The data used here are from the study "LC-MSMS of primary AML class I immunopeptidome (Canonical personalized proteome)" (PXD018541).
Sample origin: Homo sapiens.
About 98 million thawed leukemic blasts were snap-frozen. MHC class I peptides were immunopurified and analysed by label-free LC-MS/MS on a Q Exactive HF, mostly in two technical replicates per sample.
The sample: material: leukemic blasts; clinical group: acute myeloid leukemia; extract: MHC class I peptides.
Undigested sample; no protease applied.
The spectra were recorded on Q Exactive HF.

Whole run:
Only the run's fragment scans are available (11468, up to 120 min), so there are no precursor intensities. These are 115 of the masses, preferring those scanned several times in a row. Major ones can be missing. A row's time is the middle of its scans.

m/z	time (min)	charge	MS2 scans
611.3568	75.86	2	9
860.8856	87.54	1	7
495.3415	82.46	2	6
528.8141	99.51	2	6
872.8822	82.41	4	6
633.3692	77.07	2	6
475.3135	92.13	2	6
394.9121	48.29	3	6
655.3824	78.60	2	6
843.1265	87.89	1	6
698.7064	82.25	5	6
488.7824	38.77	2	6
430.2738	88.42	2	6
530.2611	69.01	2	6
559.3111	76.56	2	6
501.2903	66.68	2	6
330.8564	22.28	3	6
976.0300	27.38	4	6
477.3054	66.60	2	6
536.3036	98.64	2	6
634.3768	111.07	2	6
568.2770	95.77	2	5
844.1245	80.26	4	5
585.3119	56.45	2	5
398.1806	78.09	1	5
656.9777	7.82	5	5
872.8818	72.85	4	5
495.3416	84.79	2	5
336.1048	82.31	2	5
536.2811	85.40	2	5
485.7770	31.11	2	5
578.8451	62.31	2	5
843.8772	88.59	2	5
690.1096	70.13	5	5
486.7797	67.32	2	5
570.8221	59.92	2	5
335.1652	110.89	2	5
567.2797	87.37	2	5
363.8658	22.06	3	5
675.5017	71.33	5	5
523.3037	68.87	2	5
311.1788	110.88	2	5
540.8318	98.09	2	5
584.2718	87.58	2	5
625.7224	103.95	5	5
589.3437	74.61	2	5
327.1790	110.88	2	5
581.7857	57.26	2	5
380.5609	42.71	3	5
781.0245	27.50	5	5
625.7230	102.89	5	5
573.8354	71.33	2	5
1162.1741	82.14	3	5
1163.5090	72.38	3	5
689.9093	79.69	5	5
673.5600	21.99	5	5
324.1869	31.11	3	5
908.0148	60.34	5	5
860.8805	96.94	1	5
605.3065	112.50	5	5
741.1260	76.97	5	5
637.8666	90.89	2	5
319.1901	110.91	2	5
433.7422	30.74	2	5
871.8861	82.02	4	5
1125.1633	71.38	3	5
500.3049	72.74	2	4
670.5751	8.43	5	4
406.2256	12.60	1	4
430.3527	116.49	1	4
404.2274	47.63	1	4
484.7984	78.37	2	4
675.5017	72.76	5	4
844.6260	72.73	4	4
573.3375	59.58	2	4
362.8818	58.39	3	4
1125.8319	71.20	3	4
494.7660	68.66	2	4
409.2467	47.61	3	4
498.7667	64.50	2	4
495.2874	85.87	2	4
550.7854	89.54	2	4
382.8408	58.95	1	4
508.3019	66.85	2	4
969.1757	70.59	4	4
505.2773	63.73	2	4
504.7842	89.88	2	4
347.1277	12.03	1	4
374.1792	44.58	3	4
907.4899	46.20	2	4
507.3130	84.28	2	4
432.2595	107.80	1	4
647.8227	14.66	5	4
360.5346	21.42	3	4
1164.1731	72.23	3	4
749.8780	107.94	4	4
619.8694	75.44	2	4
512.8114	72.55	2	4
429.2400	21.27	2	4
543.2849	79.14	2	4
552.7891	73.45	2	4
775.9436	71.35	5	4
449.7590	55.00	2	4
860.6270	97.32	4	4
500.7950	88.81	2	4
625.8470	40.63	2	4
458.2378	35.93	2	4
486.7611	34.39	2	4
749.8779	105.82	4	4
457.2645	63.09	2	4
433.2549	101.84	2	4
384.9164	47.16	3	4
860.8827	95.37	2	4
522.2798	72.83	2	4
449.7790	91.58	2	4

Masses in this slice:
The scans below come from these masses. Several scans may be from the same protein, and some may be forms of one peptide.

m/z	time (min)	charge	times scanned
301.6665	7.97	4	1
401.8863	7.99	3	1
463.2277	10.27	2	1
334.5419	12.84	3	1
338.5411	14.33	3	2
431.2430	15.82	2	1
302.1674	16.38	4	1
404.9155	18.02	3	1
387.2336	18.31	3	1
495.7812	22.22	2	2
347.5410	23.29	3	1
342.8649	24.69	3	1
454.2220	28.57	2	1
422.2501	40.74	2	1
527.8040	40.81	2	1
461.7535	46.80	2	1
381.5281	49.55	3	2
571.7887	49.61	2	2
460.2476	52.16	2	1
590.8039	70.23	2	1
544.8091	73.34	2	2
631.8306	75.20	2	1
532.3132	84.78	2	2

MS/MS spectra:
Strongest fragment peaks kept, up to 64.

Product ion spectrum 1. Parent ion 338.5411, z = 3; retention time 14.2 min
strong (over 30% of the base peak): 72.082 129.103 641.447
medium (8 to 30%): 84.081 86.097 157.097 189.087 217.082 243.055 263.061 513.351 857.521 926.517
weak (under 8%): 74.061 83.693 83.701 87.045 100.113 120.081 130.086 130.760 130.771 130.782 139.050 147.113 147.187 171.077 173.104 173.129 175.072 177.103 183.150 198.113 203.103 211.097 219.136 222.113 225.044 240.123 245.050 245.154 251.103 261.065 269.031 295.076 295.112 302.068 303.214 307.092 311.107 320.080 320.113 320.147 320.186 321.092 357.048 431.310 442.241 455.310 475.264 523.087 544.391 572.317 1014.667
Proposed peptide: GVSEPLKRK
Posterior probability: 0.99
Fragment annotation:
72.082,Imm-V
74.061,y1++
84.081,Imm-K-NH3
86.097,Imm-L/I
129.103,a2
130.086,y1-NH3
147.113,y1
157.097,b2
189.087,int(SE-CO)
217.082,int(SE)
303.214,y2
431.310,y3
544.391,y4
641.447,y5
857.521,y7

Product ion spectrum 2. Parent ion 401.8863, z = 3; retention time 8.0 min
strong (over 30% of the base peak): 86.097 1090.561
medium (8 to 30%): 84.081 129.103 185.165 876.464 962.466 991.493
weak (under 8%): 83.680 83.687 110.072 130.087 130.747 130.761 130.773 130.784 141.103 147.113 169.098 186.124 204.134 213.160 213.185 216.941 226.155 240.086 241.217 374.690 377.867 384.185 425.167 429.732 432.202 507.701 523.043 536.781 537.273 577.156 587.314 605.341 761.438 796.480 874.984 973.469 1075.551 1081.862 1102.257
Proposed peptide: IVDDRGRSTGK
Posterior probability: 0.99
Fragment annotation:
84.081,Imm-K-NH3
86.097,Imm-L/I
129.103,y1-H2O
130.087,y1-NH3
147.113,y1
185.165,a2
186.124,y2-H2O
204.134,y2
213.160,b2
429.732,y8-H2O++
536.781,y10-H2O++
537.273,y10-NH3++
605.341,y6
761.438,y7
876.464,y8
991.493,y9
1090.561,y10

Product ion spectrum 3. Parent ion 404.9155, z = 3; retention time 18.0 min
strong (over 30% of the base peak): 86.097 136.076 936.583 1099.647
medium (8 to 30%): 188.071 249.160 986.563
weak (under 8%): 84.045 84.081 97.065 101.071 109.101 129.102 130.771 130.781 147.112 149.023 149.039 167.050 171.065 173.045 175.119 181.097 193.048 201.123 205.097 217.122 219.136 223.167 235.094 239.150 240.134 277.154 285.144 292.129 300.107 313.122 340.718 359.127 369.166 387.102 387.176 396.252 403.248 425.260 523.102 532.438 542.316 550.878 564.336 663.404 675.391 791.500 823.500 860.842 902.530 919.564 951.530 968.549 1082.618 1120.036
Proposed peptide: IYQKVRHRL
Posterior probability: 0.99
Fragment annotation:
84.045,Imm-Q-NH3
84.081,Imm-K-NH3
86.097,Imm-L/I
101.071,Imm-Q
136.076,Imm-Y
249.160,a2
277.154,b2
292.129,int(YQ)
340.718,y5++
396.252,y6-NH3++
425.260,y3
564.336,y4-NH3
663.404,y5-NH3
791.500,y6-NH3
919.564,y7-NH3
936.583,y7
1082.618,y8-NH3
1099.647,y8

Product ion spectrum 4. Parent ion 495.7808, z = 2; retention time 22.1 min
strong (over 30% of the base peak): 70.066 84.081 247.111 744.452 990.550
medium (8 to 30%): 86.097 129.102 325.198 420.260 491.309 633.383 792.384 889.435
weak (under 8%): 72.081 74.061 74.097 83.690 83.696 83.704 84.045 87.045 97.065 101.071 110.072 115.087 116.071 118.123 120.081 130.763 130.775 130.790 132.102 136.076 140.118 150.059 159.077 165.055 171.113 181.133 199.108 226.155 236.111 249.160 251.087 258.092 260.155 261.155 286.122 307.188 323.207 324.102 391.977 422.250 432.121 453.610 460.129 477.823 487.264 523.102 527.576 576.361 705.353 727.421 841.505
Proposed peptide: APRPPPKPM
Posterior probability: 0.99
Fragment annotation:
70.066,Imm-P
84.081,Imm-K-NH3
150.059,y1
226.155,int(PK)
247.111,y2
260.155,b5++
307.188,b3-H2O
323.207,int(PPK)
325.198,b3
420.260,int(PPPK)
422.250,b4
487.264,precursor-NH3++
727.421,b7-NH3
744.452,b7
841.505,b8
990.550,precursor

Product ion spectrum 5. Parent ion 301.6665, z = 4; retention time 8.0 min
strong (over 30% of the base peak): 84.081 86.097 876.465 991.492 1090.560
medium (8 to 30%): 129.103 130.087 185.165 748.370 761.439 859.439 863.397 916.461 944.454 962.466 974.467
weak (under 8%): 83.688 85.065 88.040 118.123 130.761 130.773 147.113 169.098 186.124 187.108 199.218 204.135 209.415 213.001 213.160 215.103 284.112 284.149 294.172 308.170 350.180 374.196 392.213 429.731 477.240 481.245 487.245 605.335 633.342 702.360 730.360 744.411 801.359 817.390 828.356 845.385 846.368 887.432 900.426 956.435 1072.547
The same neutral mass as scan 2, at another charge and at about the same time. Shared peaks include scan 2's b2, y1, y2, y6, y7, y8, y9 and y10.
Proposed peptide: IVDDRGRSTGK
Posterior probability: 0.99
Fragment annotation:
84.081,Imm-K-NH3
86.097,Imm-L/I
88.040,Imm-D
129.103,y1-H2O
130.087,y1-NH3
147.113,y1
185.165,a2
186.124,y2-H2O
187.108,y2-NH3
204.135,y2
213.160,b2
215.103,int(VD)
392.213,y4
429.731,y8-H2O++
487.245,y9-H2O++
605.335,y6
744.411,y7-NH3
761.439,y7
859.439,y8-NH3
876.465,y8
974.467,y9-NH3
991.492,y9
1072.547,y10-H2O
1090.560,y10

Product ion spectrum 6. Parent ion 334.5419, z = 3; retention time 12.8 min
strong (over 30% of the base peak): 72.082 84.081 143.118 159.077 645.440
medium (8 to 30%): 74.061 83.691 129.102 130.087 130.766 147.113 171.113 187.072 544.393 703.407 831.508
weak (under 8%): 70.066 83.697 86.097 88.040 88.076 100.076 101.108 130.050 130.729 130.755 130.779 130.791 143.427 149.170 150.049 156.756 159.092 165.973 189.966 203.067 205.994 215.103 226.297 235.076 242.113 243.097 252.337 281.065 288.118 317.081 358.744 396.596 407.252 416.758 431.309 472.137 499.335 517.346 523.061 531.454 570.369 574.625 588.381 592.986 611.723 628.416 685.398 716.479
Proposed peptide: AVDATLRKK
Posterior probability: 0.99
Fragment annotation:
72.082,Imm-V
74.061,y1++
84.081,Imm-K-NH3
86.097,Imm-L/I
88.040,Imm-D
101.108,Imm-K
129.102,y1-H2O
130.087,y1-NH3
143.118,a2
147.113,y1
159.077,int(DA-CO)
171.113,b2
187.072,int(DA)
215.103,int(VD)
288.118,int(DAT)
358.744,y6++
407.252,y7-H2O++
431.309,y3
499.335,int(TLRK)
544.393,y4
628.416,y5-NH3
645.440,y5
716.479,y6
831.508,y7

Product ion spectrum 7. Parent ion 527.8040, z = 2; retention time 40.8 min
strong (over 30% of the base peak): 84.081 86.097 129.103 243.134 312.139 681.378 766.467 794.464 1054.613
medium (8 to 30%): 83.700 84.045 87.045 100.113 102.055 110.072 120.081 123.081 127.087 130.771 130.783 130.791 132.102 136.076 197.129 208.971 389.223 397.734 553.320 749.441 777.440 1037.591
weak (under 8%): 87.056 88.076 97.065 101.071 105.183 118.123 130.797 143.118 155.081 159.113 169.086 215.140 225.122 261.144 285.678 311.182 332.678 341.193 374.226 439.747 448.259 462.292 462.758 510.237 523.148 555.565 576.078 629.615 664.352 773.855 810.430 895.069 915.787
Proposed peptide: GPRKNQIEI
Posterior probability: 0.99
Fragment annotation:
84.045,Imm-E-H2O
84.081,Imm-K-NH3
86.097,Imm-L/I
87.056,Imm-N
101.071,Imm-Q
102.055,Imm-E
127.087,a2
132.102,y1
155.081,b2
243.134,y2-H2O
261.144,y2
311.182,b3
332.678,b6-NH3++
341.193,b6++
374.226,y3
389.223,b7-NH3++
397.734,b7++
553.320,b5
664.352,b6-NH3
681.378,b6
766.467,a7
777.440,b7-NH3
794.464,b7

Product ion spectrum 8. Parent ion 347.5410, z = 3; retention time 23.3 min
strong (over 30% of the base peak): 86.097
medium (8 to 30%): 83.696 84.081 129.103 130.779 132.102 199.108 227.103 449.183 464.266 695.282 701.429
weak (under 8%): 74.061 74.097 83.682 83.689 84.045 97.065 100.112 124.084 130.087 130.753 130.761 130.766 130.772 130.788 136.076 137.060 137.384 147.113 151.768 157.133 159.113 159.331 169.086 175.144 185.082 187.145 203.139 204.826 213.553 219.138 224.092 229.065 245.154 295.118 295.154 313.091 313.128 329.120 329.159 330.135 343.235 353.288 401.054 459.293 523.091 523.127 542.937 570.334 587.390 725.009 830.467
Proposed peptide: LPENKKQAL
Posterior probability: 0.99
Fragment annotation:
84.045,Imm-E-H2O
84.081,Imm-K-NH3
86.097,Imm-L/I
132.102,y1
203.139,y2
459.293,y4
464.266,y8++
587.390,y5
701.429,y6
830.467,y7

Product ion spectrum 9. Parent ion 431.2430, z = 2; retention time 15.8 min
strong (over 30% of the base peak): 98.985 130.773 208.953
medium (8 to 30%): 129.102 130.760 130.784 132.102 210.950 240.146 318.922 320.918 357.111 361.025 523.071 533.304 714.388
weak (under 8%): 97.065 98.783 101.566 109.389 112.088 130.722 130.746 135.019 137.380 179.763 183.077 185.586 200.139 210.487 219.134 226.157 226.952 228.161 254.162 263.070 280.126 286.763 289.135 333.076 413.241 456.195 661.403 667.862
Proposed peptide: none found

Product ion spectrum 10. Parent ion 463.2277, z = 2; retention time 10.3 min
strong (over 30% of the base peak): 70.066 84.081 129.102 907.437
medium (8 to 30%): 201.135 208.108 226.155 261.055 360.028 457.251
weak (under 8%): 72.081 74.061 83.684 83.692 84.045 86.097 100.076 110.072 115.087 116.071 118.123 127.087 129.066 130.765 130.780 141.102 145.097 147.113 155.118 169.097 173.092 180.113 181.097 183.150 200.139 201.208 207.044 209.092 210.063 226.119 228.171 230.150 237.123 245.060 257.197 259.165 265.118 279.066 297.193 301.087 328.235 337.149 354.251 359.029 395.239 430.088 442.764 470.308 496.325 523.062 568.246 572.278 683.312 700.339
Proposed peptide: QPQDGRAGP
Posterior probability: 0.99
Fragment annotation:
70.066,Imm-P
84.045,Imm-Q-NH3
116.071,y1
173.092,y2
208.108,b2-H2O
209.092,b2-NH3
226.119,b2
337.149,b3-NH3
457.251,y5
572.278,y6
683.312,y7-NH3
700.339,y7

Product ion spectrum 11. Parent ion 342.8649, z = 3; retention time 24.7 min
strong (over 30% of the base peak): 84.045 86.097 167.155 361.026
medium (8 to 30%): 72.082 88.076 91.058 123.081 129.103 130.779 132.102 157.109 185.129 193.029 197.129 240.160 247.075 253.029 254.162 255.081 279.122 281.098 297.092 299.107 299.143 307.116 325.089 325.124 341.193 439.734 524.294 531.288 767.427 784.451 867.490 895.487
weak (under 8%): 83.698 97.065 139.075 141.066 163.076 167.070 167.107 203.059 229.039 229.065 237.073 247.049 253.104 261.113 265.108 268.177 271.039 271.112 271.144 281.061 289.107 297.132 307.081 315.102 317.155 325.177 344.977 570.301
Proposed peptide: RPSVRNGQL
Posterior probability: 0.98
Fragment annotation:
72.082,Imm-V
84.045,Imm-Q-NH3
86.097,Imm-L/I
132.102,y1
254.162,b2
341.193,b3
439.734,b8-NH3++
570.301,y5-NH3
767.427,b7
867.490,a8
895.487,b8

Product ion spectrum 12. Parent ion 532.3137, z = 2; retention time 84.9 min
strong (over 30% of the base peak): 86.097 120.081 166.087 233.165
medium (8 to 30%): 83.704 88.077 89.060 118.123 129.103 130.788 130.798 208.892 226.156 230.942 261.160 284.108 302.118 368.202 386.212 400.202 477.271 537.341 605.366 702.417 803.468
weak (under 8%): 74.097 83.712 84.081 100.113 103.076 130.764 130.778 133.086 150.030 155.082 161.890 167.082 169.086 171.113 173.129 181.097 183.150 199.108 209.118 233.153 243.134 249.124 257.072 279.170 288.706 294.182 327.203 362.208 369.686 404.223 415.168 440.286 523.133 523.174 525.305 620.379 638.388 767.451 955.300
Proposed peptide: IFTPKPTLF
Posterior probability: 0.99
Fragment annotation:
84.081,Imm-K-NH3
86.097,Imm-L/I
120.081,Imm-F
166.087,y1
171.113,int(TP-CO)
181.097,int(TP-H2O)
199.108,int(TP)
226.156,int(PK)
233.165,a2
249.124,int(FT)
261.160,b2
279.170,y2
294.182,b5++
327.203,int(TPK)
362.208,b3
440.286,int(KPTL)
477.271,y4
537.341,int(PKPTL)
605.366,y5
702.417,y6
767.451,b7-H2O
803.468,y7

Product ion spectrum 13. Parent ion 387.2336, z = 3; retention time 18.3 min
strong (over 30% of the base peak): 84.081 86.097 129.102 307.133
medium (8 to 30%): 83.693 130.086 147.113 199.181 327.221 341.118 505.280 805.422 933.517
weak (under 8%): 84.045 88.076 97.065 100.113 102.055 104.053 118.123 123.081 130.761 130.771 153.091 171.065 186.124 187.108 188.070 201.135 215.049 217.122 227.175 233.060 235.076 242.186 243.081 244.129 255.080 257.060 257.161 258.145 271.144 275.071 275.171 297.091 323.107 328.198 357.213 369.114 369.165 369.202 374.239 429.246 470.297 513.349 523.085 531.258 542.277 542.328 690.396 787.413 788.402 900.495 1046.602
Proposed peptide: ILKDGKMVQK
Posterior probability: 0.99
Fragment annotation:
84.045,Imm-Q-NH3
84.081,Imm-K-NH3
86.097,Imm-L/I
104.053,Imm-M
129.102,y1-H2O
130.086,y1-NH3
147.113,y1
199.181,a2
227.175,b2
257.161,y2-H2O
258.145,y2-NH3
275.171,y2
357.213,y3-NH3
374.239,y3
429.246,int(KDGK)
470.297,b4
505.280,y4
690.396,y6
787.413,y7-H2O
788.402,y7-NH3
805.422,y7
933.517,y8
1046.602,y9

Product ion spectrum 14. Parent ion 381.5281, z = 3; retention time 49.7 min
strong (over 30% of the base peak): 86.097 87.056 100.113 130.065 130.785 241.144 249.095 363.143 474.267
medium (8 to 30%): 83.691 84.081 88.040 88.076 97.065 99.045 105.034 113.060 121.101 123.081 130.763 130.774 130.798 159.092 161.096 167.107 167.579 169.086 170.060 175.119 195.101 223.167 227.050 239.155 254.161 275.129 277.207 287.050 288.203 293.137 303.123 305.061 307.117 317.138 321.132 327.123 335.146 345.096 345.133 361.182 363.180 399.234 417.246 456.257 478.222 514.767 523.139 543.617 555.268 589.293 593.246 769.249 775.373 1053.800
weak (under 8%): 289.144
Proposed peptide: NPRWDGERL
Posterior probability: 0.99
Fragment annotation:
86.097,Imm-L/I
87.056,a1
88.040,Imm-D
159.092,Imm-W
288.203,y2
399.234,y3-H2O
417.246,y3
456.257,y4-H2O
474.267,y4
514.767,y8++
555.268,int(PRWD)
589.293,y5
775.373,y6

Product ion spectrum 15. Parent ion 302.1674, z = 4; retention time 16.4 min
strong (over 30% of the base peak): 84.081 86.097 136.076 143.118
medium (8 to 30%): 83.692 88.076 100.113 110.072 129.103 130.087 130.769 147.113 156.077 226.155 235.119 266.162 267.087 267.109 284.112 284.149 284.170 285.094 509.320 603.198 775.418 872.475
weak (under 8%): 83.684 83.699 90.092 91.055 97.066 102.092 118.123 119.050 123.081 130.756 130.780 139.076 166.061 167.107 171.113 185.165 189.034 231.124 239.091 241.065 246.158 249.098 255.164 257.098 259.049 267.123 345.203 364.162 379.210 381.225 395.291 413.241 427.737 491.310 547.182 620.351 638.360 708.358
Proposed peptide: GIYPHEPKHK
Posterior probability: 0.99
Fragment annotation:
84.081,Imm-K-NH3
86.097,Imm-L/I
110.072,Imm-H
129.103,y1-H2O
130.087,y1-NH3
136.076,Imm-Y
143.118,a2
147.113,y1
171.113,b2
226.155,int(PK)
235.119,int(PH)
249.098,int(HE-H2O)
255.164,y4++
266.162,y2-H2O
267.109,int(HE)
284.170,y2
364.162,int(PHE)
379.210,y6-H2O++
427.737,y7-H2O++
491.310,y4-H2O
509.320,y4
620.351,y5-H2O
638.360,y5
775.418,y6
872.475,y7

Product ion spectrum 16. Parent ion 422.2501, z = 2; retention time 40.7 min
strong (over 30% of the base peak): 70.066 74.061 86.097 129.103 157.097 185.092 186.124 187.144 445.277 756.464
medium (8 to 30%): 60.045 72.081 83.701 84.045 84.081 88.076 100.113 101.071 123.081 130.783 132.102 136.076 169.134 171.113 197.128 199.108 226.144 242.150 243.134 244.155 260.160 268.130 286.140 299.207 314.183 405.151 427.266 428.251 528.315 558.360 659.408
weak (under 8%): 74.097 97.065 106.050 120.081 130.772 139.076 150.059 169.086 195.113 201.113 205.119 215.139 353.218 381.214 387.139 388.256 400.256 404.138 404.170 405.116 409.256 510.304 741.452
Proposed peptide: SPTIGKQL
Posterior probability: 0.99
Fragment annotation:
60.045,a1
70.066,Imm-P
74.061,Imm-T
84.045,Imm-Q-NH3
84.081,Imm-K-NH3
86.097,Imm-L/I
101.071,Imm-Q
132.102,y1
157.097,a2
171.113,int(IG)
185.092,b2
186.124,int(GK)
187.144,int(TI-CO)
197.128,int(TI-H2O)
199.108,int(PT)
215.139,int(TI)
242.150,y2-H2O
243.134,y2-NH3
260.160,y2
268.130,b3-H2O
286.140,b3
299.207,int(IGK)
314.183,int(GKQ)
381.214,b4-H2O
388.256,y3
400.256,int(TIGK)
427.266,y4-H2O
428.251,y4-NH3
445.277,y4
558.360,y5
659.408,y6
756.464,y7

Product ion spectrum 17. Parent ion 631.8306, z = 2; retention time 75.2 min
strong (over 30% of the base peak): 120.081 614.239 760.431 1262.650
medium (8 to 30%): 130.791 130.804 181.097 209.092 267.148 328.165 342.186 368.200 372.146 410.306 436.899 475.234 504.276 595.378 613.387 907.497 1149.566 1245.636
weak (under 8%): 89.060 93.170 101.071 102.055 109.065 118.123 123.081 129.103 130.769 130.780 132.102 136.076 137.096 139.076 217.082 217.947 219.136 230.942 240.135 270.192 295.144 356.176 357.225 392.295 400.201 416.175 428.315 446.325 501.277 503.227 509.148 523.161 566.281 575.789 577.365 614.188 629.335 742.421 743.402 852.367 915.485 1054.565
Proposed peptide: [Gln->pyro-Glu]-QPFFQKRSEL
Posterior probability: 0.99
Fragment annotation:
101.071,Imm-Q
102.055,Imm-E
120.081,Imm-F
132.102,y1
181.097,a2
209.092,b2
328.165,a3
475.234,a4
501.277,int(KRSE)
503.227,b4
504.276,y4
566.281,b9++
742.421,y6-H2O
743.402,y6-NH3
760.431,y6
907.497,y7
915.485,b7
1054.565,y8
1262.650,precursor

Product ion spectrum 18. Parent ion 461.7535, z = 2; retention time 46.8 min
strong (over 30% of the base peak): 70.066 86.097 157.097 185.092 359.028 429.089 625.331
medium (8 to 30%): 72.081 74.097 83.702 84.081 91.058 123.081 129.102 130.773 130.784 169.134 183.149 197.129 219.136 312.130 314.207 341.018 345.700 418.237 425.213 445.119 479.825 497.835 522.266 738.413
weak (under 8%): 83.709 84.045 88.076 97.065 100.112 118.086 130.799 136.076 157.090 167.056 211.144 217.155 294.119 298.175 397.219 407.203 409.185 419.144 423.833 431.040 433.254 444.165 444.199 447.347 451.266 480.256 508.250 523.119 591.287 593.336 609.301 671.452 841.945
Proposed peptide: SPLSSHPVV
Posterior probability: 0.99
Fragment annotation:
70.066,Imm-P
72.081,Imm-V
86.097,Imm-L/I
118.086,y1
157.097,a2
169.134,int(PV-CO)
183.149,int(PL-CO)
185.092,b2
197.129,int(PV)
211.144,int(PL)
217.155,y2
294.119,int(SSH-H2O)
298.175,b3
312.130,int(SSH)
314.207,y3
409.185,int(SSHP)
418.237,y8++
425.213,int(LSSH)
433.254,y4-H2O
451.266,y4
522.266,int(PLSSH)
591.287,b6-H2O
609.301,b6
625.331,y6
738.413,y7

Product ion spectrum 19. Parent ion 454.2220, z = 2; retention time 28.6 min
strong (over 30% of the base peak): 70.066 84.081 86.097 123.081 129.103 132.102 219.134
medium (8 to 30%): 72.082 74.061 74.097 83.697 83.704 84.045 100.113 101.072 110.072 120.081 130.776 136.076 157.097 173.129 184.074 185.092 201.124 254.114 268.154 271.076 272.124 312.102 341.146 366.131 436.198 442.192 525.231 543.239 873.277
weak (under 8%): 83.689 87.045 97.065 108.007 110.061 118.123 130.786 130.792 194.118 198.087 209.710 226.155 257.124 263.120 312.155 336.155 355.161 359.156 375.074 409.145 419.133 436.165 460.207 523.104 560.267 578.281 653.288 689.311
Proposed peptide: SPSSTTQSL
Posterior probability: 0.99
Fragment annotation:
70.066,Imm-P
74.061,Imm-T
84.045,Imm-Q-NH3
86.097,Imm-L/I
101.072,Imm-Q
132.102,y1
157.097,a2
185.092,b2
201.124,y2-H2O
219.134,y2
254.114,b3-H2O
272.124,b3
341.146,b4-H2O
359.156,b4
442.192,b5-H2O
460.207,b5
543.239,b6-H2O
689.311,b7

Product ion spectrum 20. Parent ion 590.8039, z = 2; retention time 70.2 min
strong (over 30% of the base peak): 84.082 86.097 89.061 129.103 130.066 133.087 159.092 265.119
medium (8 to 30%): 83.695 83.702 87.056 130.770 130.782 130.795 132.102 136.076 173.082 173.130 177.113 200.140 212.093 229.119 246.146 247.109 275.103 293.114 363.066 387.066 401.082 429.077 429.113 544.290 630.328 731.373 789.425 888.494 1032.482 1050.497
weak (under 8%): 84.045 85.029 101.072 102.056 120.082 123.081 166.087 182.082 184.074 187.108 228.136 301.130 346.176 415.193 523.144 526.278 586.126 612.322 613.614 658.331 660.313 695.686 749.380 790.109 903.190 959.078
Proposed peptide: EYVKQTWNL
Posterior probability: 0.99
Fragment annotation:
84.045,Imm-E-H2O
84.082,Imm-K-NH3
86.097,Imm-L/I
87.056,Imm-N
101.072,Imm-Q
102.056,a1
132.102,y1
136.076,Imm-Y
159.092,Imm-W
228.136,y2-H2O
229.119,y2-NH3
246.146,y2
265.119,a2
275.103,b2-H2O
293.114,b2
415.193,y3-NH3
526.278,y8++
544.290,int(KQTW)
630.328,b5-H2O
731.373,b6-H2O
749.380,b6
789.425,y6
888.494,y7
1032.482,b8-NH3

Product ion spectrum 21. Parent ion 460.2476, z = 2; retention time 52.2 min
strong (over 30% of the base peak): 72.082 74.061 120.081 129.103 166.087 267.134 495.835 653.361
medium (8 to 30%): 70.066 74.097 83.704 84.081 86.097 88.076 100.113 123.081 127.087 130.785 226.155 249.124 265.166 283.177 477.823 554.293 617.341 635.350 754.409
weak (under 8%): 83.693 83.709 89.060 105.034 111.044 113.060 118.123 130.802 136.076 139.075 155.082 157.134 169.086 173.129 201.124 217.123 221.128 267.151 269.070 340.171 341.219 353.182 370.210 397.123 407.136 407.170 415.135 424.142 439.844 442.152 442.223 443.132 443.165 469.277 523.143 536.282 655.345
Proposed peptide: GPKSPSVTF
Posterior probability: 0.99
Fragment annotation:
70.066,Imm-P
72.082,Imm-V
74.061,Imm-T
84.081,Imm-K-NH3
120.081,Imm-F
127.087,a2
155.082,b2
166.087,y1
173.129,int(VT-CO)
201.124,int(VT)
226.155,int(PK)
249.124,y2-H2O
265.166,b3-H2O
267.134,y2
283.177,b3
353.182,b4-NH3
370.210,b4
536.282,b6-H2O
554.293,b6
635.350,b7-H2O
653.361,b7
754.409,b8

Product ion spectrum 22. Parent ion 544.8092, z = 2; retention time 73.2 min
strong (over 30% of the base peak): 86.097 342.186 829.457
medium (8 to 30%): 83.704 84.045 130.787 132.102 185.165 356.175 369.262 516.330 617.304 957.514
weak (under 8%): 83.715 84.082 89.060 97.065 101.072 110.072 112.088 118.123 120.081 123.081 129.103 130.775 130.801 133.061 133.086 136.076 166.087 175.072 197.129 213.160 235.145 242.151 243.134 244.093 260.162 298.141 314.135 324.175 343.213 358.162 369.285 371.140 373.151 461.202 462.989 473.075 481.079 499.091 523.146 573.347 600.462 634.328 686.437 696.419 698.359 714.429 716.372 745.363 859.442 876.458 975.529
Proposed peptide: IVRFPTDQL
Posterior probability: 0.99
Fragment annotation:
84.045,Imm-Q-NH3
86.097,Imm-L/I
101.072,Imm-Q
112.088,Imm-R-NH3
120.081,Imm-F
132.102,y1
185.165,a2
213.160,b2
242.151,y2-H2O
243.134,y2-NH3
244.093,int(DQ)
260.162,y2
314.135,int(PTD)
358.162,y3-NH3
369.262,b3
461.202,int(FPTD)
516.330,b4
686.437,a6
696.419,b6-H2O
714.429,b6
829.457,b7
876.458,y7
957.514,b8
975.529,y8

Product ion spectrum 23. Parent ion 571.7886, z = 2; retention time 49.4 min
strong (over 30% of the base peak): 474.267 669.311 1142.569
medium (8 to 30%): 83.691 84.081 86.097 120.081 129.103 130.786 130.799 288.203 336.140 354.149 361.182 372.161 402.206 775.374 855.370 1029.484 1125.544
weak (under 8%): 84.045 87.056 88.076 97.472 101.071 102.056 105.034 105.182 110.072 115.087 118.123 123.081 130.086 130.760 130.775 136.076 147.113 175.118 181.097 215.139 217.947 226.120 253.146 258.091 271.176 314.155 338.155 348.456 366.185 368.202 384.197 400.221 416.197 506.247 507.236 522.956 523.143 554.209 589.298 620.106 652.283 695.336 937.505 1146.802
Same neutral mass as scan 14, in a different charge state and at about the same time. The peaks in common include scan 14's y2, y4, y5 and y6.
Proposed peptide: NPRWDGERL
Posterior probability: 0.99
Fragment annotation:
84.045,Imm-E-H2O
86.097,Imm-L/I
87.056,a1
102.056,Imm-E
271.176,y2-NH3
288.203,y2
368.202,b3
400.221,y3-NH3
474.267,y4
506.247,b8++
589.298,y5
652.283,b5-NH3
669.311,b5
775.374,y6
855.370,b7
1142.569,precursor

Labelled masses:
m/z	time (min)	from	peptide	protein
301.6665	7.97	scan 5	IVDDRGRSTGK	SFPQ
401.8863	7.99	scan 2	IVDDRGRSTGK	SFPQ
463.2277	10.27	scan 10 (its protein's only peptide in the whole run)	QPQDGRAGP	IFT140 (rests on one peptide)
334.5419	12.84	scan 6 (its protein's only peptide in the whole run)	AVDATLRKK	AAR2 (rests on one peptide)
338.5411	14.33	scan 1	GVSEPLKRK	MPO
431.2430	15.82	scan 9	unassigned	-
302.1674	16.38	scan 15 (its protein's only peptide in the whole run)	GIYPHEPKHK	PES1 (rests on one peptide)
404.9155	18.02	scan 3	IYQKVRHRL	STRIP1
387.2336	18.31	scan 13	ILKDGKMVQK	ABCC4
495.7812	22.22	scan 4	APRPPPKPM	RPS26P11 (or a close relative)
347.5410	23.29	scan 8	LPENKKQAL	STIP1
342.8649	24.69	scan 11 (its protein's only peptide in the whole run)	RPSVRNGQL	ELP4 (rests on one peptide)
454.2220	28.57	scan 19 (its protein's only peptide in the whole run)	SPSSTTQSL	ANKRD50 (rests on one peptide)
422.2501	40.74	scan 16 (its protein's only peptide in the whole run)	SPTIGKQL	MTREX (rests on one peptide)
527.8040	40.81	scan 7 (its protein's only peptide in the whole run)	GPRKNQIEI	TAB2 (rests on one peptide)
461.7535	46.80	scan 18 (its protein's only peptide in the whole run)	SPLSSHPVV	CHMP7 (rests on one peptide)
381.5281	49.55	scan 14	NPRWDGERL	MPO
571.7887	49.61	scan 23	NPRWDGERL	MPO
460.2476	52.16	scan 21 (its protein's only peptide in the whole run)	GPKSPSVTF	NICN1 (rests on one peptide)
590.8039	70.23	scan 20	EYVKQTWNL	SYK
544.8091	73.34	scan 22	IVRFPTDQL	MPO
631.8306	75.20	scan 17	[Gln->pyro-Glu]-QPFFQKRSEL	SET (or a close relative)
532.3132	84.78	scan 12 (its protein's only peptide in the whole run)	IFTPKPTLF	PIBF1 (rests on one peptide)

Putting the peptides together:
- Scans 1, 14, 22 and 23: 3 peptides of Myeloperoxidase (MPO, P05164). These scans cover residues 234-242, 434-442 and 646-654 of its 745 residues.